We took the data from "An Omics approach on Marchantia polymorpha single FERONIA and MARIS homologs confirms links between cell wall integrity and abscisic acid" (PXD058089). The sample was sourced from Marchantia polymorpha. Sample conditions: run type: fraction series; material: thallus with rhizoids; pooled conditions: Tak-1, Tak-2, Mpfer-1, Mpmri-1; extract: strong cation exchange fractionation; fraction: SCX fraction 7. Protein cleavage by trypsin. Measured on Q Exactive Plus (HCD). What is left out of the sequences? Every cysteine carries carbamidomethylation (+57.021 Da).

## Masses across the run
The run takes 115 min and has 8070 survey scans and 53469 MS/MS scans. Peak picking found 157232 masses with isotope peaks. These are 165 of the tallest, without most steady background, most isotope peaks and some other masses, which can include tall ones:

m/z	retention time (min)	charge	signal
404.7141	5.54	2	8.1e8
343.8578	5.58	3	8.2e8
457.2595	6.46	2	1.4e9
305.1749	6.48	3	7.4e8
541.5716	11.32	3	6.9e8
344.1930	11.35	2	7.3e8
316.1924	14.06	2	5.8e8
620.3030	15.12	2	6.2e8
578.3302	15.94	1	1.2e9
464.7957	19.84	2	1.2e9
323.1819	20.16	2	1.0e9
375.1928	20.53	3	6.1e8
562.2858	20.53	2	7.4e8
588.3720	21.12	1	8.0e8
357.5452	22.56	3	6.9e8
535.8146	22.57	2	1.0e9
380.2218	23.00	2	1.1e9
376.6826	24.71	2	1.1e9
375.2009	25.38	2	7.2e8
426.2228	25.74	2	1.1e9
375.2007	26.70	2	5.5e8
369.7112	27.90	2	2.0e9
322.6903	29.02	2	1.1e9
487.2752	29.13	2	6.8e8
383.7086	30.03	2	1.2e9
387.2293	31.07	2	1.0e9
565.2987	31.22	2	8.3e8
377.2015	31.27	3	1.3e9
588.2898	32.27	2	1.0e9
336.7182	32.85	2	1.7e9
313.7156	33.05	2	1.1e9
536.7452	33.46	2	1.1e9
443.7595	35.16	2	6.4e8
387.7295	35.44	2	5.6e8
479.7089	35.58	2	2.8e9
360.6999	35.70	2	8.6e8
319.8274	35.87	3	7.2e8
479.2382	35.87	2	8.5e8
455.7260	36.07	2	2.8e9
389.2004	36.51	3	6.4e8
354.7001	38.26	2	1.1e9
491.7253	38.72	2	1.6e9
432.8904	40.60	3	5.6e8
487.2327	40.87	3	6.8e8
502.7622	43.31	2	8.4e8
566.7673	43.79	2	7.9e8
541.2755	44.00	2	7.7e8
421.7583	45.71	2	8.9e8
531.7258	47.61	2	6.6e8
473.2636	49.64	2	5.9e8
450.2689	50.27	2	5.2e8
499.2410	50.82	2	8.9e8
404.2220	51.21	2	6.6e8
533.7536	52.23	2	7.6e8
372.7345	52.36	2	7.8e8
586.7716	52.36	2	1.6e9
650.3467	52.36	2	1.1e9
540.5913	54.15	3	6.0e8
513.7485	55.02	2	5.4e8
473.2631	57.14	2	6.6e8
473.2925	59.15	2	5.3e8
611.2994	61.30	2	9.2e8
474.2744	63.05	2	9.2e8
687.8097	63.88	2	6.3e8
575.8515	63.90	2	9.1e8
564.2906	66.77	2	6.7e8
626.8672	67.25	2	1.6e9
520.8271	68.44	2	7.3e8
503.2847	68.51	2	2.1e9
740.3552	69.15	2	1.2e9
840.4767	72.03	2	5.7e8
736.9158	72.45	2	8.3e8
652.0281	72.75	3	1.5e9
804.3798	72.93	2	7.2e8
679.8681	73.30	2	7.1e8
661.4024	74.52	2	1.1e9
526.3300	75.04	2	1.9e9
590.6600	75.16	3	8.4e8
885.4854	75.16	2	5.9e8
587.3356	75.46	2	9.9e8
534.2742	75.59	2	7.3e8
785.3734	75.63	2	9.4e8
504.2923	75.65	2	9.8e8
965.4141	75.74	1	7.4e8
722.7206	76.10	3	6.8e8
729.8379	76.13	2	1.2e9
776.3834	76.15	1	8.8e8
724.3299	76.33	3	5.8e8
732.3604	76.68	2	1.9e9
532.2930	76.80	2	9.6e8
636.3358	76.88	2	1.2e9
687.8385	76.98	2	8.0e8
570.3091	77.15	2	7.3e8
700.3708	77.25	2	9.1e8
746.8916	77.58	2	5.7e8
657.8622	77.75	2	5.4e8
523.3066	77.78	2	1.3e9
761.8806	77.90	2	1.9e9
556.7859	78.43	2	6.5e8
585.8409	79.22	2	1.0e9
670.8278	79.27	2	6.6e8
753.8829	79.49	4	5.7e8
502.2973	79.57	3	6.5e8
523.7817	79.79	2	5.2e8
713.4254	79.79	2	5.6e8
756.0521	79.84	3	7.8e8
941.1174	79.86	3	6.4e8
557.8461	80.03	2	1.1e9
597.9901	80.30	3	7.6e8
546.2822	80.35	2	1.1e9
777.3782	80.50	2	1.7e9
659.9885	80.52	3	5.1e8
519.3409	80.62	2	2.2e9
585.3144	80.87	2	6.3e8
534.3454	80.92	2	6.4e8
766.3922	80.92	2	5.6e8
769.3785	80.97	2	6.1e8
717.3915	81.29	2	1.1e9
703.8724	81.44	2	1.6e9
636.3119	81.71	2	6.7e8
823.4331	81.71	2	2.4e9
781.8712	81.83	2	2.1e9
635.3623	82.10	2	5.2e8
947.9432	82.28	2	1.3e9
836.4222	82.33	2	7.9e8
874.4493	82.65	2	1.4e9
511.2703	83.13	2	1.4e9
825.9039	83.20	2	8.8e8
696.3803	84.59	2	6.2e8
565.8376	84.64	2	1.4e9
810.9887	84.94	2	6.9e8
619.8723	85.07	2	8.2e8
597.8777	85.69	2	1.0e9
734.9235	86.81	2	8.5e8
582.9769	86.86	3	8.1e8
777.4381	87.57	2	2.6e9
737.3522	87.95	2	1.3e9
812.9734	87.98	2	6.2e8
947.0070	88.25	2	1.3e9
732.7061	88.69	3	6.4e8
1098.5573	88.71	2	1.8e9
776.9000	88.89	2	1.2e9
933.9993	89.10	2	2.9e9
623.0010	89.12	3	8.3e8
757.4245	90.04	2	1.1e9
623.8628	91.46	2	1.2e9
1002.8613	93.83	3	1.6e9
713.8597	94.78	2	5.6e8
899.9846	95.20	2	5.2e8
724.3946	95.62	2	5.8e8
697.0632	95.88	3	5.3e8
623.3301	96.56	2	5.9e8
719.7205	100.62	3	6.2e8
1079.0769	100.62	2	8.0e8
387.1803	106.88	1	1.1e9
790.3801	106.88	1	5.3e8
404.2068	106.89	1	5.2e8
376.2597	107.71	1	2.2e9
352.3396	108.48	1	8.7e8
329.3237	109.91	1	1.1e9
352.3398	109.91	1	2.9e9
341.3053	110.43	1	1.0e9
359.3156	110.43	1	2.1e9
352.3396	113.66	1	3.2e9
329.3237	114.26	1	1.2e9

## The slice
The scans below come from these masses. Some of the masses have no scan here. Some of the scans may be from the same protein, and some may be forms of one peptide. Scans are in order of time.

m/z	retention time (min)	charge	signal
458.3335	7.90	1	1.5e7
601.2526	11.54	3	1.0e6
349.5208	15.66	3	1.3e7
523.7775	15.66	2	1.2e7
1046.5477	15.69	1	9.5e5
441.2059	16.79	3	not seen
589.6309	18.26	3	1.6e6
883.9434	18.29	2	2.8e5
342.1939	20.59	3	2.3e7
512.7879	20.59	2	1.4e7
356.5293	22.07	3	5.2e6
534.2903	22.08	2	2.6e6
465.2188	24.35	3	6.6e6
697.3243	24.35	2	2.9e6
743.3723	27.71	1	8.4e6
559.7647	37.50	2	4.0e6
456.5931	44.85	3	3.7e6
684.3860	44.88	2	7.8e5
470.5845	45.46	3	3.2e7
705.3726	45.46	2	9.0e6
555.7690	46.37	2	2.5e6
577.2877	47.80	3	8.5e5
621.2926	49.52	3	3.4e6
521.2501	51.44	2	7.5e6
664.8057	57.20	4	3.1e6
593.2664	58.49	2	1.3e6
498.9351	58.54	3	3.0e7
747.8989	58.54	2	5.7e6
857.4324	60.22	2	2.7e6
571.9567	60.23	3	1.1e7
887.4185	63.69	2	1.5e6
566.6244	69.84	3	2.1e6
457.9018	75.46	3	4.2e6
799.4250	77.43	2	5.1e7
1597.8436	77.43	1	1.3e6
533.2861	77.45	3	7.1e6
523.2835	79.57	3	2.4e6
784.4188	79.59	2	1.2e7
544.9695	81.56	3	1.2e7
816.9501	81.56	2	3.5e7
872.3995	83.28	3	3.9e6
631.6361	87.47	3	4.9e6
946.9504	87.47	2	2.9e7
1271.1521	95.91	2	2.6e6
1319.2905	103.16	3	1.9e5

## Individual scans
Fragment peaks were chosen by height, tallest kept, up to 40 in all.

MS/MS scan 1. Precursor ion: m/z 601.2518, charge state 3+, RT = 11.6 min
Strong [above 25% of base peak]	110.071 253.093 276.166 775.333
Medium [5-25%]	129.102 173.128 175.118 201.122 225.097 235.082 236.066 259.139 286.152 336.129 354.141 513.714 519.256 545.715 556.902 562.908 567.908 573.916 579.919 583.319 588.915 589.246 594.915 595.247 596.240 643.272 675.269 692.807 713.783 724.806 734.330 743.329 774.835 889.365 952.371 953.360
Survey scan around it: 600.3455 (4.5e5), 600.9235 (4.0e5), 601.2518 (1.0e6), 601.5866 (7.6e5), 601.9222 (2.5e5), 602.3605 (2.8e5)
Interpretation: not identified

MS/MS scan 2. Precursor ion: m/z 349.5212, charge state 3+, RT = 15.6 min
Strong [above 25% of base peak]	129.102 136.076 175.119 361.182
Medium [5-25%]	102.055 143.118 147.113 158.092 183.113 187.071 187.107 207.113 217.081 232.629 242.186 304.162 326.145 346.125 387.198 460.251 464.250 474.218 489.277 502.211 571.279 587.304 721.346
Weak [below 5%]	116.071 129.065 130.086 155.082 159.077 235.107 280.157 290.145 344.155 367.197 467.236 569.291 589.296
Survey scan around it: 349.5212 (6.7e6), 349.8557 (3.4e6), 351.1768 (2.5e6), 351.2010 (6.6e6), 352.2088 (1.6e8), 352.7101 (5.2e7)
Interpretation: LKTDEVGER
Confidence: almost certain
From: Vacuolar protein sorting-associated protein 35 (Mp_3g20440, A0AAF6B2X3)
Peaks accounted for: 175.119 -> y1+ | 304.162 -> y2+ | 361.182 -> y3+ | 460.251 -> y4+ | 589.296 -> y5+ | 467.236 -> y8++ | 242.186 -> b2+ | 587.304 -> b5+ | 158.092 -> y1-NH3+ | 344.155 -> y3-NH3+ | 571.279 -> y5-H2O+ | 569.291 -> b5-H2O+ | 159.077 -> GE-CO internal | 187.071 -> GE internal | 217.081 -> TD internal | 346.125 -> TDE internal | 474.218 -> KTDE internal | 102.055 -> imm(E)

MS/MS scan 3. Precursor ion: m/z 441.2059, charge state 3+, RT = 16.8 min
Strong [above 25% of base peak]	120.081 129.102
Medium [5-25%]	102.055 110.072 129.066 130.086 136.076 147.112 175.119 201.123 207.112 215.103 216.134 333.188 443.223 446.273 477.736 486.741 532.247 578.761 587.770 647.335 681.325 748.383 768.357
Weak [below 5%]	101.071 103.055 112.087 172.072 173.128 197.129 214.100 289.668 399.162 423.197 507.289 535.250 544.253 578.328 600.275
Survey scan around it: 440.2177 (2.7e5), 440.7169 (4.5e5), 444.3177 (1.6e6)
Interpretation: FSDSHTGETNVK
Confidence: almost certain
From: tRNA/rRNA methyltransferase SpoU type domain-containing protein (AXG93_2528s1320, A0A176WR42)
Peaks accounted for: 147.112 -> y1+ | 647.335 -> y6+ | 748.383 -> y7+ | 443.223 -> y8++ | 486.741 -> y9++ | 544.253 -> y10++ | 587.770 -> y11++ | 129.102 -> y1-H2O+ | 130.086 -> y1-NH3+ | 477.736 -> y9-H2O++ | 535.250 -> y10-H2O++ | 578.761 -> y11-H2O++ | 207.112 -> a2+ | 102.055 -> imm(E) | 110.072 -> imm(H) | 120.081 -> imm(F)

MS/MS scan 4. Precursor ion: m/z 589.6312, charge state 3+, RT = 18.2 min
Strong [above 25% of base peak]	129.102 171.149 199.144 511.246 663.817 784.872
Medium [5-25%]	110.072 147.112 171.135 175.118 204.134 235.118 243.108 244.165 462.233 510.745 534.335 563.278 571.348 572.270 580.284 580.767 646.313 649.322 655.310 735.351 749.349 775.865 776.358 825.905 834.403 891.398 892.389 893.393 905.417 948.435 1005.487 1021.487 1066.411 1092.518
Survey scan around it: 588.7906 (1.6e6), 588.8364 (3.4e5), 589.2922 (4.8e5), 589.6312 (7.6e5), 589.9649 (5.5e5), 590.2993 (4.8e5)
Interpretation: VVAGNPHSNGVATTGSNGK
Confidence: almost certain
From: AAA+ ATPase domain-containing protein (AXG93_2376s1000, A0A176VDQ0)
Peaks accounted for: 147.112 -> y1+ | 204.134 -> y2+ | 462.233 -> y5+ | 563.278 -> y6+ | 735.351 -> y8+ | 1005.487 -> y11+ | 1092.518 -> y12+ | 663.817 -> y14++ | 749.349 -> y16++ | 784.872 -> y17++ | 834.403 -> y18++ | 199.144 -> b2+ | 129.102 -> y1-H2O+ | 646.313 -> y7-H2O+ | 655.310 -> y14-NH3++ | 775.865 -> y17-H2O++ | 776.358 -> y17-NH3++ | 825.905 -> y18-NH3++ | 171.149 -> a2+ | 235.118 -> PH internal | 243.108 -> AGN internal | 110.072 -> imm(H)

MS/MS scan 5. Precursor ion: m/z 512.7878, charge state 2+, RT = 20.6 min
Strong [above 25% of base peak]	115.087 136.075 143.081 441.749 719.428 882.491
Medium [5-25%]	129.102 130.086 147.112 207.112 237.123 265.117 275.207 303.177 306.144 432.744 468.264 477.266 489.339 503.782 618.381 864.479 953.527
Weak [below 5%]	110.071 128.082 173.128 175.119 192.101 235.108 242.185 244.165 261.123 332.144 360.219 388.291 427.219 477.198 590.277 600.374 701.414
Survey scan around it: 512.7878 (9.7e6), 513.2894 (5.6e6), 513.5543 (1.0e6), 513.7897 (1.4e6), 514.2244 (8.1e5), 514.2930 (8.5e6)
Interpretation: AAYTETLKK
Confidence: almost certain
From: a variant or close relative of phosphoenolpyruvate carboxykinase (ATP) (AXG93_3556s1140, A0A176WIR7)
Peaks accounted for: 147.112 -> y1+ | 275.207 -> y2+ | 388.291 -> y3+ | 489.339 -> y4+ | 618.381 -> y5+ | 719.428 -> y6+ | 360.219 -> y6++ | 882.491 -> y7+ | 441.749 -> y7++ | 953.527 -> y8+ | 477.266 -> y8++ | 143.081 -> b2+ | 306.144 -> b3+ | 129.102 -> y1-H2O+ | 130.086 -> y1-NH3+ | 600.374 -> y5-H2O+ | 701.414 -> y6-H2O+ | 864.479 -> y7-H2O+ | 432.744 -> y7-H2O++ | 468.264 -> y8-H2O++ | 115.087 -> a2+ | 503.782 -> p-H2O++ | 207.112 -> AY-CO internal | 235.108 -> AY internal | 237.123 -> YT-CO internal | 242.185 -> LK internal | 265.117 -> YT internal | 332.144 -> TET internal | 136.075 -> imm(Y)

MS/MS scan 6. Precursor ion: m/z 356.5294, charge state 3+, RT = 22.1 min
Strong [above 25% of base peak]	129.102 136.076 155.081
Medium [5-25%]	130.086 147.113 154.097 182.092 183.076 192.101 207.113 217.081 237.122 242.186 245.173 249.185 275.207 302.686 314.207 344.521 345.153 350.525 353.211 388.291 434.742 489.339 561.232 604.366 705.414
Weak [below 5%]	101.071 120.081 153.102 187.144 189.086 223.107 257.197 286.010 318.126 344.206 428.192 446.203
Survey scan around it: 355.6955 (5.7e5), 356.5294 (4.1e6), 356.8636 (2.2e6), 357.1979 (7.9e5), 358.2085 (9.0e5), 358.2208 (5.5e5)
Interpretation: QAYTDTLKK
Confidence: almost certain
From: phosphoenolpyruvate carboxykinase (ATP) (AXG93_3556s1140, A0A176WIR7)
Peaks accounted for: 147.113 -> y1+ | 275.207 -> y2+ | 388.291 -> y3+ | 489.339 -> y4+ | 245.173 -> y4++ | 604.366 -> y5+ | 302.686 -> y5++ | 705.414 -> y6+ | 353.211 -> y6++ | 434.742 -> y7++ | 129.102 -> y1-H2O+ | 130.086 -> y1-NH3+ | 257.197 -> y2-H2O+ | 344.206 -> y6-H2O++ | 182.092 -> b2-H2O+ | 183.076 -> b2-NH3+ | 345.153 -> b3-H2O+ | 446.203 -> b4-H2O+ | 561.232 -> b5-H2O+ | 101.071 -> a1+ | 350.525 -> p-H2O+++ | 189.086 -> TD-CO internal | 217.081 -> TD internal | 242.186 -> LK internal | 136.076 -> imm(Y)

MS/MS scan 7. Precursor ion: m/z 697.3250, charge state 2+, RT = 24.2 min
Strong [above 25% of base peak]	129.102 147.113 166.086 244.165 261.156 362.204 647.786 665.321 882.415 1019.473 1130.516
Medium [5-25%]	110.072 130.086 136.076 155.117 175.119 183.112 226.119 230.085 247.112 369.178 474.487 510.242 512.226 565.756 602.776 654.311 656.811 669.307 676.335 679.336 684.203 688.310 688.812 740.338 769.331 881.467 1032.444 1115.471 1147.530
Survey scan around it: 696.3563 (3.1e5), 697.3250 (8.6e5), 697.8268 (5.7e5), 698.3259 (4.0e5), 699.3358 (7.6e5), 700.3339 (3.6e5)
Interpretation: VM[Oxidation]QHLDYETNK
Confidence: almost certain
From: Vacuolar protein sorting-associated protein 35 (Mp_3g20440, A0AAF6B2X3)
Peaks accounted for: 147.113 -> y1+ | 261.156 -> y2+ | 362.204 -> y3+ | 654.311 -> y5+ | 769.331 -> y6+ | 882.415 -> y7+ | 1019.473 -> y8+ | 510.242 -> y8++ | 1147.530 -> y9+ | 647.786 -> y10++ | 247.112 -> b2+ | 512.226 -> b4+ | 740.338 -> b6+ | 1032.444 -> b8+ | 129.102 -> y1-H2O+ | 130.086 -> y1-NH3+ | 1130.516 -> y9-NH3+ | 565.756 -> y9-NH3++ | 183.112 -> b2-CH4SO+ | 676.335 -> b6-CH4SO+ | 1115.471 -> b9-H2O+ | 665.321 -> p-CH4SO++ | 688.310 -> p-H2O++ | 688.812 -> p-NH3++ | 110.072 -> imm(H) | 136.076 -> imm(Y)

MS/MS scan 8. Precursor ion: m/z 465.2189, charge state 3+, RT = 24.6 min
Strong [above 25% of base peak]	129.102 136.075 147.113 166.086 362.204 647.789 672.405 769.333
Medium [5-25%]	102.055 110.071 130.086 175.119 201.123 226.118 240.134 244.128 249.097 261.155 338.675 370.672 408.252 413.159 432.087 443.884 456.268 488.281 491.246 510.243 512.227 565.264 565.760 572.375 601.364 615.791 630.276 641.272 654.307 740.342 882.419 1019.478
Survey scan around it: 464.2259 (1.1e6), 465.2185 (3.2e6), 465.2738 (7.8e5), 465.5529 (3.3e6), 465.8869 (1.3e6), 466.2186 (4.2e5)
Same neutral mass as scan 7, at another charge and at about the same time. Shared peaks include scan 7's y2+, y3+, y5+, y6+, y7+, y8+, y8++ and y10++.
Interpretation: VM[Oxidation]QHLDYETNK
Confidence: almost certain
From: Vacuolar protein sorting-associated protein 35 (Mp_3g20440, A0AAF6B2X3)
Peaks accounted for: 147.113 -> y1+ | 261.155 -> y2+ | 362.204 -> y3+ | 491.246 -> y4+ | 654.307 -> y5+ | 769.333 -> y6+ | 882.419 -> y7+ | 1019.478 -> y8+ | 510.243 -> y8++ | 647.789 -> y10++ | 512.227 -> b4+ | 740.342 -> b6+ | 370.672 -> b6++ | 129.102 -> y1-H2O+ | 130.086 -> y1-NH3+ | 244.128 -> y2-NH3+ | 565.264 -> y9-H2O++ | 565.760 -> y9-NH3++ | 615.791 -> y10-CH4SO++ | 443.884 -> p-CH4SO+++ | 413.159 -> M[Oxidation]QH internal | 102.055 -> imm(E) | 110.071 -> imm(H) | 136.075 -> imm(Y)

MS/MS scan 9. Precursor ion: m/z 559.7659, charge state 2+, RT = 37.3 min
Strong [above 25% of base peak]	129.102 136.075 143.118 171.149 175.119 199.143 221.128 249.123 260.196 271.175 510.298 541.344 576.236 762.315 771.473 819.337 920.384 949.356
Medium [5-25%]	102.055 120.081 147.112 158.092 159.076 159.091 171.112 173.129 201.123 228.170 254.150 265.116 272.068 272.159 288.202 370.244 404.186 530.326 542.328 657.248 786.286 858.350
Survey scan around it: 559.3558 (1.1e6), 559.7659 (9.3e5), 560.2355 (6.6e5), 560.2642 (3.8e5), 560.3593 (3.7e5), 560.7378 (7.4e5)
Interpretation: VVTGWGDNDR
Confidence: almost certain
From: Serine/threonine-protein phosphatase (AXG93_1162s1040, A0A176WQ31)
Peaks accounted for: 175.119 -> y1+ | 404.186 -> y3+ | 576.236 -> y5+ | 762.315 -> y6+ | 819.337 -> y7+ | 920.384 -> y8+ | 199.143 -> b2+ | 158.092 -> y1-NH3+ | 171.149 -> a2+ | 159.091 -> imm(W)

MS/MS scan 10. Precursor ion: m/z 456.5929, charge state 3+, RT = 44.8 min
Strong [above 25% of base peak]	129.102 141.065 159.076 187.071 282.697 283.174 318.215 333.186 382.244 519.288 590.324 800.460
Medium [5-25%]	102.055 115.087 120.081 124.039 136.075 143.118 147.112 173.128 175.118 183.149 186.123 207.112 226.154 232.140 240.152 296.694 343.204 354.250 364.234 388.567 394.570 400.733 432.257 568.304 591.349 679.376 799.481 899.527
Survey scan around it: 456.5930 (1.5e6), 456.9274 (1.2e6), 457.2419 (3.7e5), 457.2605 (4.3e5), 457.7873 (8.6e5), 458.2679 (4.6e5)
Interpretation: GEPGKVPIASVTGR
Confidence: almost certain
From: phosphoenolpyruvate carboxykinase (ATP) (AXG93_3556s1140, A0A176WIR7)
Peaks accounted for: 175.118 -> y1+ | 232.140 -> y2+ | 333.186 -> y3+ | 432.257 -> y4+ | 519.288 -> y5+ | 590.324 -> y6+ | 800.460 -> y8+ | 400.733 -> y8++ | 899.527 -> y9+ | 591.349 -> y12++ | 394.570 -> y12+++ | 187.071 -> b2+ | 568.304 -> b6+ | 343.204 -> y7-H2O++ | 159.076 -> a2+ | 186.123 -> GK internal | 283.174 -> PGK internal | 382.244 -> PGKV internal | 102.055 -> imm(E)

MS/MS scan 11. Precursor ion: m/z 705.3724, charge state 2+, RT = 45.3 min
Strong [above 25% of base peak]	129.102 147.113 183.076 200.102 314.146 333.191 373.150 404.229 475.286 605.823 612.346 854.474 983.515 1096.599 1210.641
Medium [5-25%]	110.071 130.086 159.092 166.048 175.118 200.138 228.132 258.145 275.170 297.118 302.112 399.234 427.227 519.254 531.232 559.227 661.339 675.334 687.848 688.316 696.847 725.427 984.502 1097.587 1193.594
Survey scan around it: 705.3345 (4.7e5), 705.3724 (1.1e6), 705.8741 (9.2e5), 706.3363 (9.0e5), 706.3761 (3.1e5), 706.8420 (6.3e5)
Interpretation: AQNLEELHSLQK
Confidence: almost certain
From: a variant or close relative of phosphoenolpyruvate carboxykinase (ATP) (AXG93_3556s1140, A0A176WIR7)
Peaks accounted for: 147.113 -> y1+ | 275.170 -> y2+ | 475.286 -> y4+ | 612.346 -> y5+ | 725.427 -> y6+ | 854.474 -> y7+ | 983.515 -> y8+ | 1096.599 -> y9+ | 1210.641 -> y10+ | 605.823 -> y10++ | 200.102 -> b2+ | 314.146 -> b3+ | 427.227 -> b4+ | 129.102 -> y1-H2O+ | 130.086 -> y1-NH3+ | 258.145 -> y2-NH3+ | 661.339 -> y11-NH3++ | 183.076 -> b2-NH3+ | 297.118 -> b3-NH3+ | 399.234 -> a4+ | 200.138 -> NL-CO internal | 228.132 -> NL internal | 110.071 -> imm(H)

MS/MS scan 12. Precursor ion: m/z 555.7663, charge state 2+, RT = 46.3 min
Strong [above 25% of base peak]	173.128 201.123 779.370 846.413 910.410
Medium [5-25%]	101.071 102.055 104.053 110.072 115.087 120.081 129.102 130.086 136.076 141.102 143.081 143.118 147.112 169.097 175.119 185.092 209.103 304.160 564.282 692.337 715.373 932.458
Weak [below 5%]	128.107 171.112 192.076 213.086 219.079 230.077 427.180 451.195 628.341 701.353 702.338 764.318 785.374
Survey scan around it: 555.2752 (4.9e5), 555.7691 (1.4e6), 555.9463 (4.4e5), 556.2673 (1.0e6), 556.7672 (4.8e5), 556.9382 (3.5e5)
Interpretation: TVMSQLM[Oxidation]ER
Confidence: almost certain
From: Vacuolar protein sorting-associated protein 35 (Mp_3g20440, A0AAF6B2X3)
Peaks accounted for: 175.119 -> y1+ | 304.160 -> y2+ | 451.195 -> y3+ | 564.282 -> y4+ | 692.337 -> y5+ | 779.370 -> y6+ | 910.410 -> y7+ | 201.123 -> b2+ | 628.341 -> y5-CH4SO+ | 715.373 -> y6-CH4SO+ | 846.413 -> y7-CH4SO+ | 173.128 -> a2+ | 219.079 -> MS internal | 101.071 -> imm(Q) | 102.055 -> imm(E) | 104.053 -> imm(M)

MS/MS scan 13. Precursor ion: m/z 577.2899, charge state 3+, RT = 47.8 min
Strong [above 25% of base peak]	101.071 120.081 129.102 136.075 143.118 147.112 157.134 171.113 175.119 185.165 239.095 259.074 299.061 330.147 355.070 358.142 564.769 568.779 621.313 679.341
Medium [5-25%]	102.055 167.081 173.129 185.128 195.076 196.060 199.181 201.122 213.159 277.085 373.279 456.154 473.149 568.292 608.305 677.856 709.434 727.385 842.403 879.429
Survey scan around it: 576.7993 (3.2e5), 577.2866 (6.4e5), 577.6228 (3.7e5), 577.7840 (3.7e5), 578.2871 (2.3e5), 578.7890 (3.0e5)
Interpretation: EM[Oxidation]VILGTQYAGEM[Oxidation]KK
Confidence: almost certain
From: phosphoenolpyruvate carboxykinase (ATP) (AXG93_3556s1140, A0A176WIR7)
Peaks accounted for: 147.112 -> y1+ | 608.305 -> y5+ | 679.341 -> y6+ | 842.403 -> y7+ | 564.769 -> y10++ | 621.313 -> y11++ | 677.856 -> y12++ | 727.385 -> y13++ | 277.085 -> b2+ | 129.102 -> y1-H2O+ | 259.074 -> b2-H2O+ | 358.142 -> b3-H2O+ | 102.055 -> a1+ | 101.071 -> imm(Q) | 136.075 -> imm(Y)

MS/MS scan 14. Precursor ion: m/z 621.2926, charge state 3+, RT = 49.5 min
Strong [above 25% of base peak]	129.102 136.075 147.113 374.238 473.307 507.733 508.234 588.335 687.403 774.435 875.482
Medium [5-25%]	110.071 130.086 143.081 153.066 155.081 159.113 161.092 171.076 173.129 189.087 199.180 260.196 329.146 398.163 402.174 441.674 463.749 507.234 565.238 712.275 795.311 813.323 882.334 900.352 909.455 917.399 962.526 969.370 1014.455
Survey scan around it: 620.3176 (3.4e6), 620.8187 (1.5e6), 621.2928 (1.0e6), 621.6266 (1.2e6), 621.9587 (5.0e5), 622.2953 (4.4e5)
Interpretation: YTHYM[Oxidation]TSSTSVDVNLK
Confidence: almost certain
From: phosphoenolpyruvate carboxykinase (ATP) (AXG93_3556s1140, A0A176WIR7)
Peaks accounted for: 147.113 -> y1+ | 260.196 -> y2+ | 374.238 -> y3+ | 473.307 -> y4+ | 588.335 -> y5+ | 687.403 -> y6+ | 774.435 -> y7+ | 875.482 -> y8+ | 402.174 -> b3+ | 565.238 -> b4+ | 712.275 -> b5+ | 813.323 -> b6+ | 900.352 -> b7+ | 129.102 -> y1-H2O+ | 130.086 -> y1-NH3+ | 795.311 -> b6-H2O+ | 398.163 -> b6-H2O++ | 441.674 -> b7-H2O++ | 969.370 -> b8-H2O+ | 161.092 -> TS-CO internal | 171.076 -> TS-H2O internal | 189.087 -> TS internal | 329.146 -> DVN internal | 110.071 -> imm(H) | 136.075 -> imm(Y)

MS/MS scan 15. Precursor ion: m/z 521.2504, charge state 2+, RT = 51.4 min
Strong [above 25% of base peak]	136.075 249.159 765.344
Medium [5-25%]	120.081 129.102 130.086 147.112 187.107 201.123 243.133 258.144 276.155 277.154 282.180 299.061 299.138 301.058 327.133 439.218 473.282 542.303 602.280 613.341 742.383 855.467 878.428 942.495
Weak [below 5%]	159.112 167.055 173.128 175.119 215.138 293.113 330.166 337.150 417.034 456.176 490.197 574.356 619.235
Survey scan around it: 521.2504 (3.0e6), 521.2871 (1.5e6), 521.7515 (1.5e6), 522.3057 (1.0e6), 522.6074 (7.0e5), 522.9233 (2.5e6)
Interpretation: YLYYYEK
Confidence: almost certain
From: Vacuolar protein sorting-associated protein 35 (Mp_3g20440, A0AAF6B2X3)
Peaks accounted for: 147.112 -> y1+ | 276.155 -> y2+ | 439.218 -> y3+ | 602.280 -> y4+ | 765.344 -> y5+ | 878.428 -> y6+ | 277.154 -> b2+ | 129.102 -> y1-H2O+ | 130.086 -> y1-NH3+ | 258.144 -> y2-H2O+ | 249.159 -> a2+ | 293.113 -> YE internal | 299.138 -> YY-CO internal | 327.133 -> YY internal | 456.176 -> YYE internal | 490.197 -> YYY internal | 619.235 -> YYYE internal | 136.075 -> imm(Y)

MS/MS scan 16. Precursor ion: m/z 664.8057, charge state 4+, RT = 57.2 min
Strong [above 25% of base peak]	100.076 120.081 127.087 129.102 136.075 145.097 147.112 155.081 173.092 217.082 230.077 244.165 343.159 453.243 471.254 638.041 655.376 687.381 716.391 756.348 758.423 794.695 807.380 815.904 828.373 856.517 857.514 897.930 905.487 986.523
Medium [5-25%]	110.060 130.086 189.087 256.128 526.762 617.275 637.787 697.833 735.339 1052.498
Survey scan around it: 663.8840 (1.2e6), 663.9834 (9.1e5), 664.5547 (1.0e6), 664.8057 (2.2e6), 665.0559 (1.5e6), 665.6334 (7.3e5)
Interpretation: unassigned

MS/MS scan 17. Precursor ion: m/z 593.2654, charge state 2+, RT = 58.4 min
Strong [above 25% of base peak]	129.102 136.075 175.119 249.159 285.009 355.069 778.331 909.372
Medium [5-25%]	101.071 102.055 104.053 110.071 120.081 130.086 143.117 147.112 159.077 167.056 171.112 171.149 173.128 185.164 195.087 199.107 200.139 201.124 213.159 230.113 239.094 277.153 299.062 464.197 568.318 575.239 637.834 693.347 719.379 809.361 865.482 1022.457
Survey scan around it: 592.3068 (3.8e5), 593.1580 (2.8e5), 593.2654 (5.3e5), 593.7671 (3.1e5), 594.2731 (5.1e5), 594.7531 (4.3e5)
Interpretation: YIMWQDSDK
Confidence: highly likely
From: DUF1308 domain-containing protein (AXG93_641s1090, A0A176W0R2)
Peaks accounted for: 147.112 -> y1+ | 464.197 -> y4+ | 778.331 -> y6+ | 909.372 -> y7+ | 1022.457 -> y8+ | 277.153 -> b2+ | 129.102 -> y1-H2O+ | 130.086 -> y1-NH3+ | 249.159 -> a2+ | 101.071 -> imm(Q) | 104.053 -> imm(M) | 136.075 -> imm(Y)

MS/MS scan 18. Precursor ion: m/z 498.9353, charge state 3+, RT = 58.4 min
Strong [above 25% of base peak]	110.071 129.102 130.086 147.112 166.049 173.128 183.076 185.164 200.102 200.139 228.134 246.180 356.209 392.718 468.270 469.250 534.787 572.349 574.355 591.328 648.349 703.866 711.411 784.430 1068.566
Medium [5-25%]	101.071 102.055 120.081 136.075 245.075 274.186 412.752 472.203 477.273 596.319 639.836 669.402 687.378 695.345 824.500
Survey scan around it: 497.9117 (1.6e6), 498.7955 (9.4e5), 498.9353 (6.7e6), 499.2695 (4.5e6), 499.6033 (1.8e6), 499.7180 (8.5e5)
Interpretation: AQNLDELHSLQVK
Confidence: almost certain
From: phosphoenolpyruvate carboxykinase (ATP) (AXG93_3556s1140, A0A176WIR7)
Peaks accounted for: 147.112 -> y1+ | 246.180 -> y2+ | 574.355 -> y5+ | 711.411 -> y6+ | 356.209 -> y6++ | 824.500 -> y7+ | 412.752 -> y7++ | 477.273 -> y8++ | 1068.566 -> y9+ | 534.787 -> y9++ | 591.328 -> y10++ | 648.349 -> y11++ | 200.102 -> b2+ | 129.102 -> y1-H2O+ | 130.086 -> y1-NH3+ | 468.270 -> y8-H2O++ | 639.836 -> y11-NH3++ | 703.866 -> y12-NH3++ | 183.076 -> b2-NH3+ | 200.139 -> NL-CO internal | 228.134 -> NL internal | 245.075 -> DE internal | 472.203 -> NLDE internal | 101.071 -> imm(Q) | 102.055 -> imm(E) | 110.071 -> imm(H)

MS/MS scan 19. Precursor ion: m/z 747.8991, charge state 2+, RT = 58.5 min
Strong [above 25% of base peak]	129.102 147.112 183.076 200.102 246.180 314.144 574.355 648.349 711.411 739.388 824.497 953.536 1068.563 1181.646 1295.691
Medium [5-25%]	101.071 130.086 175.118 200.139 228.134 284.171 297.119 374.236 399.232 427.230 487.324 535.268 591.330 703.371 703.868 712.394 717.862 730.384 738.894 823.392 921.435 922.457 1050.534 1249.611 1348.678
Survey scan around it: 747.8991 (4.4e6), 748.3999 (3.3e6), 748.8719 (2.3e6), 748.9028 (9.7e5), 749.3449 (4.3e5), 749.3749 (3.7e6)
Same neutral mass as scan 18, in a different charge state and at about the same time. Shared peaks include scan 18's y1+, y2+, y5+, y6+, y7+, y9+, y10++ and y11++.
Interpretation: AQNLDELHSLQVK
Confidence: almost certain
From: phosphoenolpyruvate carboxykinase (ATP) (AXG93_3556s1140, A0A176WIR7)
Peaks accounted for: 147.112 -> y1+ | 246.180 -> y2+ | 374.236 -> y3+ | 487.324 -> y4+ | 574.355 -> y5+ | 711.411 -> y6+ | 824.497 -> y7+ | 953.536 -> y8+ | 1068.563 -> y9+ | 1181.646 -> y10+ | 591.330 -> y10++ | 1295.691 -> y11+ | 648.349 -> y11++ | 200.102 -> b2+ | 314.144 -> b3+ | 427.230 -> b4+ | 921.435 -> b8+ | 1249.611 -> b11+ | 1348.678 -> b12+ | 129.102 -> y1-H2O+ | 130.086 -> y1-NH3+ | 703.371 -> y12-H2O++ | 703.868 -> y12-NH3++ | 183.076 -> b2-NH3+ | 297.119 -> b3-NH3+ | 399.232 -> a4+ | 738.894 -> p-H2O++ | 739.388 -> p-NH3++ | 200.139 -> NL-CO internal | 228.134 -> NL internal | 101.071 -> imm(Q)

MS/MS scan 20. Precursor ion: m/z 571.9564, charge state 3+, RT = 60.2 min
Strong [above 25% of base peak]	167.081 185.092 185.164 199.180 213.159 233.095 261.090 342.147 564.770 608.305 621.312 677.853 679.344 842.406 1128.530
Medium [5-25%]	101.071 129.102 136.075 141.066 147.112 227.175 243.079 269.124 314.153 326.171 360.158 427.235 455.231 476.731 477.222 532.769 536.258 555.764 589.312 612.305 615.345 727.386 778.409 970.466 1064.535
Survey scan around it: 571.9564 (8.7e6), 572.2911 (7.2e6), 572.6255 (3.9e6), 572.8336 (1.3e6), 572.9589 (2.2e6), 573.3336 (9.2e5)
Against scan 13, the neutral mass is about 16.00 Da lighter. The peaks in common include that scan's y1+, y5+, y6+, y7+, y10++, y11++, y12++ and y13++. Shifted by that mass: scan 13's b2+ to 261.090.
Interpretation: EMVILGTQYAGEM[Oxidation]KK
Confidence: almost certain
From: phosphoenolpyruvate carboxykinase (ATP) (AXG93_3556s1140, A0A176WIR7)
Peaks accounted for: 147.112 -> y1+ | 608.305 -> y5+ | 679.344 -> y6+ | 842.406 -> y7+ | 970.466 -> y8+ | 536.258 -> y9++ | 1128.530 -> y10+ | 564.770 -> y10++ | 621.312 -> y11++ | 677.853 -> y12++ | 727.386 -> y13++ | 261.090 -> b2+ | 360.158 -> b3+ | 129.102 -> y1-H2O+ | 615.345 -> y6-CH4SO+ | 778.409 -> y7-CH4SO+ | 476.731 -> y8-H2O++ | 477.222 -> y8-NH3++ | 1064.535 -> y10-CH4SO+ | 532.769 -> y10-CH4SO++ | 555.764 -> y10-H2O++ | 589.312 -> y11-CH4SO++ | 612.305 -> y11-H2O++ | 243.079 -> b2-H2O+ | 342.147 -> b3-H2O+ | 455.231 -> b4-H2O+ | 233.095 -> a2+ | 185.164 -> VI-CO internal | 199.180 -> IL-CO internal | 213.159 -> VI internal | 227.175 -> IL internal | 101.071 -> imm(Q) | 136.075 -> imm(Y)

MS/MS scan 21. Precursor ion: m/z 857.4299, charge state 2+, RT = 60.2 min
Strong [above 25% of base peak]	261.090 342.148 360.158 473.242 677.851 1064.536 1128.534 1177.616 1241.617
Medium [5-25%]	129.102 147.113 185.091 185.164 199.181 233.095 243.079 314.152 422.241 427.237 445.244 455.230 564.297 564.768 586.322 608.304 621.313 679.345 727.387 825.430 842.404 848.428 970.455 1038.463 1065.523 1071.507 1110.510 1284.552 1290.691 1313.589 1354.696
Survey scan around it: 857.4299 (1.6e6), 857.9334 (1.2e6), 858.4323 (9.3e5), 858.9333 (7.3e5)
Same neutral mass as scan 20, in a different charge state and at about the same time. Recurring here: scan 20's y6+, y7+, y8+, y10+, y10++, y11++, y12++ and y13++.
Interpretation: EMVILGTQYAGEM[Oxidation]KK
Confidence: almost certain
From: phosphoenolpyruvate carboxykinase (ATP) (AXG93_3556s1140, A0A176WIR7)
Peaks accounted for: 147.113 -> y1+ | 422.241 -> y3+ | 608.304 -> y5+ | 679.345 -> y6+ | 842.404 -> y7+ | 970.455 -> y8+ | 1071.507 -> y9+ | 1128.534 -> y10+ | 564.768 -> y10++ | 1241.617 -> y11+ | 621.313 -> y11++ | 1354.696 -> y12+ | 677.851 -> y12++ | 727.387 -> y13++ | 261.090 -> b2+ | 360.158 -> b3+ | 473.242 -> b4+ | 586.322 -> b5+ | 129.102 -> y1-H2O+ | 1064.536 -> y10-CH4SO+ | 1110.510 -> y10-H2O+ | 1177.616 -> y11-CH4SO+ | 243.079 -> b2-H2O+ | 342.148 -> b3-H2O+ | 455.230 -> b4-H2O+ | 233.095 -> a2+ | 445.244 -> a4+ | 825.430 -> p-CH4SO++ | 848.428 -> p-H2O++

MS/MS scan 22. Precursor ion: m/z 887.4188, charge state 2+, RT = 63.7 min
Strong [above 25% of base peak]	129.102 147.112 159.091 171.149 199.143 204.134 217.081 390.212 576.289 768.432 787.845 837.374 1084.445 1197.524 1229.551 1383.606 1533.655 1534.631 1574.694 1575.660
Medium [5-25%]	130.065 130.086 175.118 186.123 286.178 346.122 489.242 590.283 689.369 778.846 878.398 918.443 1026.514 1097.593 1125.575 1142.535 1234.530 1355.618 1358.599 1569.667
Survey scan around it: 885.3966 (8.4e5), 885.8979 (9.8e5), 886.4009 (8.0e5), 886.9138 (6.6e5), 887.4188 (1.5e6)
Interpretation: VVSEESSHNDLWWGK at M+1
Confidence: almost certain
From: a variant or close relative of phosphoenolpyruvate carboxykinase (ATP) (AXG93_3556s1140, A0A176WIR7)
Peaks accounted for: 147.112 -> y1+ | 204.134 -> y2+ | 390.212 -> y3+ | 576.289 -> y4+ | 689.369 -> y5+ | 918.443 -> y7+ | 1142.535 -> y9+ | 1229.551 -> y10+ | 1358.599 -> y11+ | 1574.694 -> y13+ | 787.845 -> y13++ | 837.374 -> y14++ | 199.143 -> b2+ | 286.178 -> b3+ | 1084.445 -> b10+ | 1197.524 -> b11+ | 1383.606 -> b12+ | 1569.667 -> b13+ | 129.102 -> y1-H2O+ | 130.086 -> y1-NH3+ | 186.123 -> y2-H2O+ | 778.846 -> y13-H2O++ | 171.149 -> a2+ | 1355.618 -> a12+ | 878.398 -> p-NH3++ | 217.081 -> SE internal | 346.122 -> SEE internal | 159.091 -> imm(W)

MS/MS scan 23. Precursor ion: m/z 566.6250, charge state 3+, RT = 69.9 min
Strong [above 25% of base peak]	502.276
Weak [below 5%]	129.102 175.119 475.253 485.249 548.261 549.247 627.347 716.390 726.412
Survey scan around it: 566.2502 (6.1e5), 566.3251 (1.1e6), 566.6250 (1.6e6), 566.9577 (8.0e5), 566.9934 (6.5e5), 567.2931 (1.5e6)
Interpretation: EMVILGTQYAGEMKK
Confidence: about even
From: phosphoenolpyruvate carboxykinase (ATP) (AXG93_3556s1140, A0A176WIR7), if the peptide is right
Peaks accounted for: 129.102 -> y1-H2O+ | 548.261 -> y10-NH3++

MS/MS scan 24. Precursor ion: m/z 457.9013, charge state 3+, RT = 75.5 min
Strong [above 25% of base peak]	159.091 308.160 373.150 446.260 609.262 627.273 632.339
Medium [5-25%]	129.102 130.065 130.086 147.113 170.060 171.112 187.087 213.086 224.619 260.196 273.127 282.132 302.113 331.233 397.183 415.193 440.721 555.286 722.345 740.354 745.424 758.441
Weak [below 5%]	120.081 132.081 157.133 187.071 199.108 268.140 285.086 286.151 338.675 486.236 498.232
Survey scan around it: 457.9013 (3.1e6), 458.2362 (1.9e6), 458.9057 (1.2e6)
Interpretation: EREPDIWDAIK
Confidence: almost certain
From: phosphoenolpyruvate carboxykinase (ATP) (AXG93_3556s1140, A0A176WIR7)
Peaks accounted for: 147.113 -> y1+ | 260.196 -> y2+ | 331.233 -> y3+ | 446.260 -> y4+ | 632.339 -> y5+ | 745.424 -> y6+ | 286.151 -> b2+ | 415.193 -> b3+ | 627.273 -> b5+ | 740.354 -> b6+ | 129.102 -> y1-H2O+ | 130.086 -> y1-NH3+ | 308.160 -> y5-NH3++ | 268.140 -> b2-H2O+ | 397.183 -> b3-H2O+ | 609.262 -> b5-H2O+ | 722.345 -> b6-H2O+ | 187.071 -> DA internal | 213.086 -> PD internal | 302.113 -> WD internal | 373.150 -> WDA internal | 486.236 -> IWDA internal | 498.232 -> REPD internal | 159.091 -> imm(W)

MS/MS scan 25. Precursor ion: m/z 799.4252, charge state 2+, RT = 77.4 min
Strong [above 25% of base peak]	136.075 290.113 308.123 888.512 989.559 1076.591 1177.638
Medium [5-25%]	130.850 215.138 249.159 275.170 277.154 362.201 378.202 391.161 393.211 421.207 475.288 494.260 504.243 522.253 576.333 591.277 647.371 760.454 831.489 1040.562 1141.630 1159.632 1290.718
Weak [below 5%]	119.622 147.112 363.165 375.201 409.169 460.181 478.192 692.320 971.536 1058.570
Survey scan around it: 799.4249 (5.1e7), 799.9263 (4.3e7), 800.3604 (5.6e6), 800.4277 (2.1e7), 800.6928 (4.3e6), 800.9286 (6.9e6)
Interpretation: GSYITSTGALATLSGAK
Confidence: almost certain
From: a variant or close relative of phosphoenolpyruvate carboxykinase (ATP) (AXG93_3556s1140, A0A176WIR7)
Peaks accounted for: 147.112 -> y1+ | 275.170 -> y3+ | 362.201 -> y4+ | 475.288 -> y5+ | 576.333 -> y6+ | 647.371 -> y7+ | 760.454 -> y8+ | 831.489 -> y9+ | 888.512 -> y10+ | 989.559 -> y11+ | 1076.591 -> y12+ | 1177.638 -> y13+ | 1290.718 -> y14+ | 308.123 -> b3+ | 421.207 -> b4+ | 522.253 -> b5+ | 1159.632 -> y13-H2O+ | 290.113 -> b3-H2O+ | 504.243 -> b5-H2O+ | 591.277 -> b6-H2O+ | 692.320 -> b7-H2O+ | 393.211 -> a4+ | 494.260 -> a5+ | 215.138 -> IT internal | 249.159 -> YI-CO internal | 277.154 -> YI internal | 378.202 -> YIT internal | 136.075 -> imm(Y)

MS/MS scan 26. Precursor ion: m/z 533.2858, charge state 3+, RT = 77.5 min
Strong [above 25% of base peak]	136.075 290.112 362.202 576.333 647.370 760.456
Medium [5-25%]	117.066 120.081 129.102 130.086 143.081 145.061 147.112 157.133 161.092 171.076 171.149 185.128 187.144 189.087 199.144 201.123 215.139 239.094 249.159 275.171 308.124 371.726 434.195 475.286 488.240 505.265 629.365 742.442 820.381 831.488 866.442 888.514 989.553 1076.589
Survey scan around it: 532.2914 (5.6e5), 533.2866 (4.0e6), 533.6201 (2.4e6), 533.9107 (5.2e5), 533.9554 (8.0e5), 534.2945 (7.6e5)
Same neutral mass as scan 25, at another charge and at about the same time. The peaks in common include that scan's y5+, y6+, y7+, y8+, y9+, y10+, y11+ and y12+.
Interpretation: GSYITSTGALATLSGAK
Confidence: almost certain
From: a variant or close relative of phosphoenolpyruvate carboxykinase (ATP) (AXG93_3556s1140, A0A176WIR7)
Peaks accounted for: 147.112 -> y1+ | 275.171 -> y3+ | 362.202 -> y4+ | 475.286 -> y5+ | 576.333 -> y6+ | 647.370 -> y7+ | 760.456 -> y8+ | 831.488 -> y9+ | 888.514 -> y10+ | 989.553 -> y11+ | 1076.589 -> y12+ | 145.061 -> b2+ | 308.124 -> b3+ | 129.102 -> y1-H2O+ | 130.086 -> y1-NH3+ | 201.123 -> y2-NH3+ | 629.365 -> y7-H2O+ | 742.442 -> y8-H2O+ | 371.726 -> y8-H2O++ | 290.112 -> b3-H2O+ | 820.381 -> b9-H2O+ | 117.066 -> a2+ | 157.133 -> AL-CO internal | 161.092 -> TS-CO internal | 171.076 -> TS-H2O internal | 185.128 -> AL internal | 187.144 -> IT-CO internal | 189.087 -> TS internal | 215.139 -> IT internal | 136.075 -> imm(Y)

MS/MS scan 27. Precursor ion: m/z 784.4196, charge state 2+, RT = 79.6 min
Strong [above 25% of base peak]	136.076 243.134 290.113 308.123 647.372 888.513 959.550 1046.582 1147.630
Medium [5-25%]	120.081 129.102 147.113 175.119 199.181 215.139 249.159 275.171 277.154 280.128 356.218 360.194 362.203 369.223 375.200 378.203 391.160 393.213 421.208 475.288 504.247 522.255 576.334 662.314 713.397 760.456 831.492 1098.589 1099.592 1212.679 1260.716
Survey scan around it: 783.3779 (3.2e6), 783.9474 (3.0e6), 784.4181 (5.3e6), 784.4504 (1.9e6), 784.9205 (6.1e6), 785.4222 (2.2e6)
Interpretation: GSYITSAGALATLSGAK
Confidence: almost certain
From: phosphoenolpyruvate carboxykinase (ATP) (AXG93_3556s1140, A0A176WIR7)
Peaks accounted for: 147.113 -> y1+ | 275.171 -> y3+ | 362.203 -> y4+ | 475.288 -> y5+ | 576.334 -> y6+ | 647.372 -> y7+ | 760.456 -> y8+ | 831.492 -> y9+ | 888.513 -> y10+ | 959.550 -> y11+ | 1046.582 -> y12+ | 1147.630 -> y13+ | 1260.716 -> y14+ | 308.123 -> b3+ | 421.208 -> b4+ | 522.255 -> b5+ | 129.102 -> y1-H2O+ | 290.113 -> b3-H2O+ | 504.247 -> b5-H2O+ | 662.314 -> b7-H2O+ | 280.128 -> a3+ | 393.213 -> a4+ | 215.139 -> IT internal | 249.159 -> YI-CO internal | 277.154 -> YI internal | 360.194 -> YIT-H2O internal | 378.203 -> YIT internal | 136.076 -> imm(Y)
Probable second peptide in the scan: IELIGTNLTTAAPPR/2 at m/z 783.95, with 175.119 -> y1+ | 243.134 -> b2+ | 356.218 -> b3+ | 369.223 -> y3+ | 713.397 -> y7+ | 1098.589 -> y11+

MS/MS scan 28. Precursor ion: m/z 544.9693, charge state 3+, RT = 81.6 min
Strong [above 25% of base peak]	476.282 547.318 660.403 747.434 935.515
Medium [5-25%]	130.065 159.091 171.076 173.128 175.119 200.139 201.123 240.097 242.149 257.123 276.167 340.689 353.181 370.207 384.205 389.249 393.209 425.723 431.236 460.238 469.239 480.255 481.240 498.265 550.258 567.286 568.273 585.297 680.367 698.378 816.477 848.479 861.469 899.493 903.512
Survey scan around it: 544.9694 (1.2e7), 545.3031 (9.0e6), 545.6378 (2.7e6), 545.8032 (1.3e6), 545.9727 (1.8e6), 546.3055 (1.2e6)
Interpretation: QQLQSISTSLASLTR
Confidence: almost certain
From: phosphoenolpyruvate carboxykinase (ATP) (AXG93_3556s1140, A0A176WIR7)
Peaks accounted for: 175.119 -> y1+ | 276.167 -> y2+ | 389.249 -> y3+ | 476.282 -> y4+ | 547.318 -> y5+ | 660.403 -> y6+ | 747.434 -> y7+ | 848.479 -> y8+ | 935.515 -> y9+ | 257.123 -> b2+ | 370.207 -> b3+ | 498.265 -> b4+ | 585.297 -> b5+ | 698.378 -> b6+ | 240.097 -> b2-NH3+ | 353.181 -> b3-NH3+ | 480.255 -> b4-H2O+ | 481.240 -> b4-NH3+ | 567.286 -> b5-H2O+ | 568.273 -> b5-NH3+ | 680.367 -> b6-H2O+ | 173.128 -> SI-CO internal | 201.123 -> SI internal | 242.149 -> QL internal

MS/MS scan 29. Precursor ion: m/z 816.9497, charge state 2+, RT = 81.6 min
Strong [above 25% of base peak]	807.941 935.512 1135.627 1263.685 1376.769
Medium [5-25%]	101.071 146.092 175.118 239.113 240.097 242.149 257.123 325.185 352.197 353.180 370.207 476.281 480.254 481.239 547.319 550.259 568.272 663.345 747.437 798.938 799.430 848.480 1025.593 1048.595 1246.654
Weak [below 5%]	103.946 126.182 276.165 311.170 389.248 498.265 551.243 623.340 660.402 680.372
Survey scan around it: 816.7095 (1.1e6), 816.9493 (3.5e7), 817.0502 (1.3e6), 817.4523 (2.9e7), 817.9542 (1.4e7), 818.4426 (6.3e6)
Same neutral mass as scan 28, at another charge and at about the same time. The peaks in common include that scan's y2+, y3+, y4+, y5+, y6+, y7+, y8+ and y9+.
Interpretation: QQLQSISTSLASLTR
Confidence: almost certain
From: phosphoenolpyruvate carboxykinase (ATP) (AXG93_3556s1140, A0A176WIR7)
Peaks accounted for: 175.118 -> y1+ | 276.165 -> y2+ | 389.248 -> y3+ | 476.281 -> y4+ | 547.319 -> y5+ | 660.402 -> y6+ | 747.437 -> y7+ | 848.480 -> y8+ | 935.512 -> y9+ | 1048.595 -> y10+ | 1135.627 -> y11+ | 1263.685 -> y12+ | 1376.769 -> y13+ | 257.123 -> b2+ | 370.207 -> b3+ | 498.265 -> b4+ | 1246.654 -> y12-NH3+ | 623.340 -> y12-H2O++ | 239.113 -> b2-H2O+ | 240.097 -> b2-NH3+ | 352.197 -> b3-H2O+ | 353.180 -> b3-NH3+ | 480.254 -> b4-H2O+ | 481.239 -> b4-NH3+ | 568.272 -> b5-NH3+ | 680.372 -> b6-H2O+ | 101.071 -> a1+ | 807.941 -> p-H2O++ | 242.149 -> QL internal

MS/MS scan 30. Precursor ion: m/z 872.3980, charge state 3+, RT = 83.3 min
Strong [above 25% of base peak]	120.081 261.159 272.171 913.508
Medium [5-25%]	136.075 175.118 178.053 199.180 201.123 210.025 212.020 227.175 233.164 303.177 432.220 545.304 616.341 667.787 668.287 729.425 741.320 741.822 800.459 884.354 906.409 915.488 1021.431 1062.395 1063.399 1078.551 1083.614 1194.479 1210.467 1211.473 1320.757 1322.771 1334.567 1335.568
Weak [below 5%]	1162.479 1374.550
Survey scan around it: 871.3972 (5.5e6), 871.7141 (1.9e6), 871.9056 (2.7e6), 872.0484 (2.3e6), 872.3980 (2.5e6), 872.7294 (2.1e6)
Interpretation: EVFDPHGYDQADYYDALALEQR
Confidence: highly likely
From: SAP30-binding protein (AXG93_3810s1340, A0A176VDP9)
Peaks accounted for: 175.118 -> y1+ | 303.177 -> y2+ | 432.220 -> y3+ | 545.304 -> y4+ | 616.341 -> y5+ | 729.425 -> y6+ | 800.459 -> y7+ | 915.488 -> y8+ | 1078.551 -> y9+ | 1374.550 -> b12+ | 201.123 -> a2+ | 120.081 -> imm(F) | 136.075 -> imm(Y)

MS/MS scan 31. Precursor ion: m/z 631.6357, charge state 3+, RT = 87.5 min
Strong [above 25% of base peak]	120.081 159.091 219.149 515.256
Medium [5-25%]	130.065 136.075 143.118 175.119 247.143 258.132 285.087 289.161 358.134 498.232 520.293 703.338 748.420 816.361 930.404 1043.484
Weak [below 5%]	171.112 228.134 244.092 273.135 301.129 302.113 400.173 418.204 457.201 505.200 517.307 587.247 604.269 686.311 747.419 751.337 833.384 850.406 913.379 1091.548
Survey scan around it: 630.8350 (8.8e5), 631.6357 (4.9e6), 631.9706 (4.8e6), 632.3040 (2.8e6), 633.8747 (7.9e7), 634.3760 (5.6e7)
Interpretation: VFVNDQFLNWDPENR
Confidence: almost certain
From: phosphoenolpyruvate carboxykinase (ATP) (AXG93_3556s1140, A0A176WIR7)
Peaks accounted for: 175.119 -> y1+ | 289.161 -> y2+ | 418.204 -> y3+ | 515.256 -> y4+ | 258.132 -> y4++ | 816.361 -> y6+ | 930.404 -> y7+ | 1043.484 -> y8+ | 247.143 -> b2+ | 703.338 -> b6+ | 850.406 -> b7+ | 498.232 -> y4-NH3+ | 400.173 -> y6-NH3++ | 913.379 -> y7-NH3+ | 686.311 -> b6-NH3+ | 833.384 -> b7-NH3+ | 219.149 -> a2+ | 228.134 -> LN internal | 244.092 -> DQ internal | 273.135 -> NW-CO internal | 301.129 -> NW internal | 302.113 -> WD internal | 358.134 -> NDQ internal | 457.201 -> VNDQ internal | 505.200 -> NDQF internal | 120.081 -> imm(F) | 159.091 -> imm(W)

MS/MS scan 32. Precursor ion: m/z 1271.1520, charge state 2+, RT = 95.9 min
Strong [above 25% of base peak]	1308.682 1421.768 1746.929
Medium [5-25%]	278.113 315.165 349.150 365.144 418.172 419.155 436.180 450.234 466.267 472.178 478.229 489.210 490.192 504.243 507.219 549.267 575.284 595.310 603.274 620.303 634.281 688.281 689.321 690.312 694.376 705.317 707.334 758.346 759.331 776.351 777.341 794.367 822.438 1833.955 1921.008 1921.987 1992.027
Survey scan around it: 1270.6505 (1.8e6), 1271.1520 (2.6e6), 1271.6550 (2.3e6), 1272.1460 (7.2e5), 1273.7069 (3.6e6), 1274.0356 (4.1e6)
Interpretation: LSNYAASSPEVLPEFLQVEAFTK at M+1
Confidence: almost certain
From: Vacuolar protein sorting-associated protein 35 (Mp_3g20440, A0AAF6B2X3)
Peaks accounted for: 466.267 -> y4+ | 595.310 -> y5+ | 694.376 -> y6+ | 822.438 -> y7+ | 1308.682 -> y11+ | 1421.768 -> y12+ | 1746.929 -> y15+ | 1833.955 -> y16+ | 1921.008 -> y17+ | 1992.027 -> y18+ | 315.165 -> b3+ | 478.229 -> b4+ | 549.267 -> b5+ | 620.303 -> b6+ | 707.334 -> b7+ | 794.367 -> b8+ | 603.274 -> b6-NH3+ | 689.321 -> b7-H2O+ | 690.312 -> b7-NH3+ | 776.351 -> b8-H2O+ | 777.341 -> b8-NH3+ | 450.234 -> a4+ | 278.113 -> NY internal | 349.150 -> NYA internal | 365.144 -> SNY internal | 436.180 -> SNYA internal

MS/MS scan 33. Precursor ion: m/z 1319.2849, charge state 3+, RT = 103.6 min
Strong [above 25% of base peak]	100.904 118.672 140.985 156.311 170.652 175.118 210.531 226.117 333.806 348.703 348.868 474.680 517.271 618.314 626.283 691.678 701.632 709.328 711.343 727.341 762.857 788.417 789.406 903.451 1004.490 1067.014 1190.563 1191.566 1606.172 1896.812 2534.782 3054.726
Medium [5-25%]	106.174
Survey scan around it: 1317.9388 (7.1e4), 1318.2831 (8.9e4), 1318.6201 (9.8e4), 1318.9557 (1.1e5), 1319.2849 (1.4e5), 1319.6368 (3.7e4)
Interpretation: no peptide assigned

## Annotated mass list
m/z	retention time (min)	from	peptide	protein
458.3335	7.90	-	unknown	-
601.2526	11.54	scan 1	unknown	-
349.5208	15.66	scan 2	LKTDEVGER	Vacuolar protein sorting-associated protein 35 (A0AAF6B2X3)
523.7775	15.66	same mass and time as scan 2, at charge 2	LKTDEVGER	Vacuolar protein sorting-associated protein 35 (A0AAF6B2X3)
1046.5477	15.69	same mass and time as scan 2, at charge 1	LKTDEVGER	Vacuolar protein sorting-associated protein 35 (A0AAF6B2X3)
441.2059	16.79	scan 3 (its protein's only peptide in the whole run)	FSDSHTGETNVK	tRNA/rRNA methyltransferase SpoU type domain-containing protein (A0A176WR42) (rests on one peptide)
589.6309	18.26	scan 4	VVAGNPHSNGVATTGSNGK	AAA+ ATPase domain-containing protein (A0A176VDQ0)
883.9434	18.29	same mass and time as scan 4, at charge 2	VVAGNPHSNGVATTGSNGK	AAA+ ATPase domain-containing protein (A0A176VDQ0)
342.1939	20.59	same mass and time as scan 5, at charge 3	AAYTETLKK	a variant or close relative of phosphoenolpyruvate carboxykinase (ATP) (A0A176WIR7)
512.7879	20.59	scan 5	AAYTETLKK	a variant or close relative of phosphoenolpyruvate carboxykinase (ATP) (A0A176WIR7)
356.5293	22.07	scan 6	QAYTDTLKK	phosphoenolpyruvate carboxykinase (ATP) (A0A176WIR7)
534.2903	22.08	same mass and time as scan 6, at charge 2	QAYTDTLKK	phosphoenolpyruvate carboxykinase (ATP) (A0A176WIR7)
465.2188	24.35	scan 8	VM[Oxidation]QHLDYETNK	Vacuolar protein sorting-associated protein 35 (A0AAF6B2X3)
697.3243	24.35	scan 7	VM[Oxidation]QHLDYETNK	Vacuolar protein sorting-associated protein 35 (A0AAF6B2X3)
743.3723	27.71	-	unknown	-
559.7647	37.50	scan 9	VVTGWGDNDR	Serine/threonine-protein phosphatase (A0A176WQ31)
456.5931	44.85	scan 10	GEPGKVPIASVTGR	phosphoenolpyruvate carboxykinase (ATP) (A0A176WIR7)
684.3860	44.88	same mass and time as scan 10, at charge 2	GEPGKVPIASVTGR	phosphoenolpyruvate carboxykinase (ATP) (A0A176WIR7)
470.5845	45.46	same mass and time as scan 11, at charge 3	AQNLEELHSLQK	a variant or close relative of phosphoenolpyruvate carboxykinase (ATP) (A0A176WIR7)
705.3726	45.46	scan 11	AQNLEELHSLQK	a variant or close relative of phosphoenolpyruvate carboxykinase (ATP) (A0A176WIR7)
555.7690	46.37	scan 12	TVMSQLM[Oxidation]ER	Vacuolar protein sorting-associated protein 35 (A0AAF6B2X3)
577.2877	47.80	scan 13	EM[Oxidation]VILGTQYAGEM[Oxidation]KK	phosphoenolpyruvate carboxykinase (ATP) (A0A176WIR7)
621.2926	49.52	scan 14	YTHYM[Oxidation]TSSTSVDVNLK	phosphoenolpyruvate carboxykinase (ATP) (A0A176WIR7)
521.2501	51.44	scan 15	YLYYYEK	Vacuolar protein sorting-associated protein 35 (A0AAF6B2X3)
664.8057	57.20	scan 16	unknown	-
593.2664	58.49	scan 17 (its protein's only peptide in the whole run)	YIMWQDSDK	DUF1308 domain-containing protein (A0A176W0R2) (rests on one peptide)
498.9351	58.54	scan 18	AQNLDELHSLQVK	phosphoenolpyruvate carboxykinase (ATP) (A0A176WIR7)
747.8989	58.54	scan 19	AQNLDELHSLQVK	phosphoenolpyruvate carboxykinase (ATP) (A0A176WIR7)
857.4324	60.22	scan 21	EMVILGTQYAGEM[Oxidation]KK	phosphoenolpyruvate carboxykinase (ATP) (A0A176WIR7)
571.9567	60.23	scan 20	EMVILGTQYAGEM[Oxidation]KK	phosphoenolpyruvate carboxykinase (ATP) (A0A176WIR7)
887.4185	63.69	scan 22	VVSEESSHNDLWWGK at M+1	a variant or close relative of phosphoenolpyruvate carboxykinase (ATP) (A0A176WIR7)
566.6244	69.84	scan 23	EMVILGTQYAGEMKK (uncertain)	phosphoenolpyruvate carboxykinase (ATP) (A0A176WIR7), if the peptide is right
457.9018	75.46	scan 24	EREPDIWDAIK	phosphoenolpyruvate carboxykinase (ATP) (A0A176WIR7)
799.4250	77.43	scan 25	GSYITSTGALATLSGAK	a variant or close relative of phosphoenolpyruvate carboxykinase (ATP) (A0A176WIR7)
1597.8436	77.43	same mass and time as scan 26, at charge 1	GSYITSTGALATLSGAK	a variant or close relative of phosphoenolpyruvate carboxykinase (ATP) (A0A176WIR7)
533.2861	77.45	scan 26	GSYITSTGALATLSGAK	a variant or close relative of phosphoenolpyruvate carboxykinase (ATP) (A0A176WIR7)
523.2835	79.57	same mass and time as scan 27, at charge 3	GSYITSAGALATLSGAK	phosphoenolpyruvate carboxykinase (ATP) (A0A176WIR7)
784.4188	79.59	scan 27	GSYITSAGALATLSGAK	phosphoenolpyruvate carboxykinase (ATP) (A0A176WIR7)
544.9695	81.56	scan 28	QQLQSISTSLASLTR	phosphoenolpyruvate carboxykinase (ATP) (A0A176WIR7)
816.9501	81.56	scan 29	QQLQSISTSLASLTR	phosphoenolpyruvate carboxykinase (ATP) (A0A176WIR7)
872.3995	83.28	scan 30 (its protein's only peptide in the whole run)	EVFDPHGYDQADYYDALALEQR	SAP30-binding protein (A0A176VDP9) (rests on one peptide)
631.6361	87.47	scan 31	VFVNDQFLNWDPENR	phosphoenolpyruvate carboxykinase (ATP) (A0A176WIR7)
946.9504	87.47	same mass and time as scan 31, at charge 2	VFVNDQFLNWDPENR	phosphoenolpyruvate carboxykinase (ATP) (A0A176WIR7)
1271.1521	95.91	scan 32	LSNYAASSPEVLPEFLQVEAFTK at M+1	Vacuolar protein sorting-associated protein 35 (A0AAF6B2X3)
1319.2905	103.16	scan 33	unknown	-

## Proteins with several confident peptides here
- Scans 2, 7, 8, 12, 15 and 32: 5 peptides of Vacuolar protein sorting-associated protein 35 (Mp_3g20440, A0AAF6B2X3). These scans cover residues 298-329, 423-433, 725-731 and 779-787 of its 793 residues.
- Scans 5, 6, 10, 11, 13, 14, 18, 19, 20, 21, 22, 24, 25, 26, 27, 28, 29 and 31: 13 peptides of phosphoenolpyruvate carboxykinase (ATP) (AXG93_3556s1140, A0A176WIR7) or of its close relatives. Scan 23 may belong here too.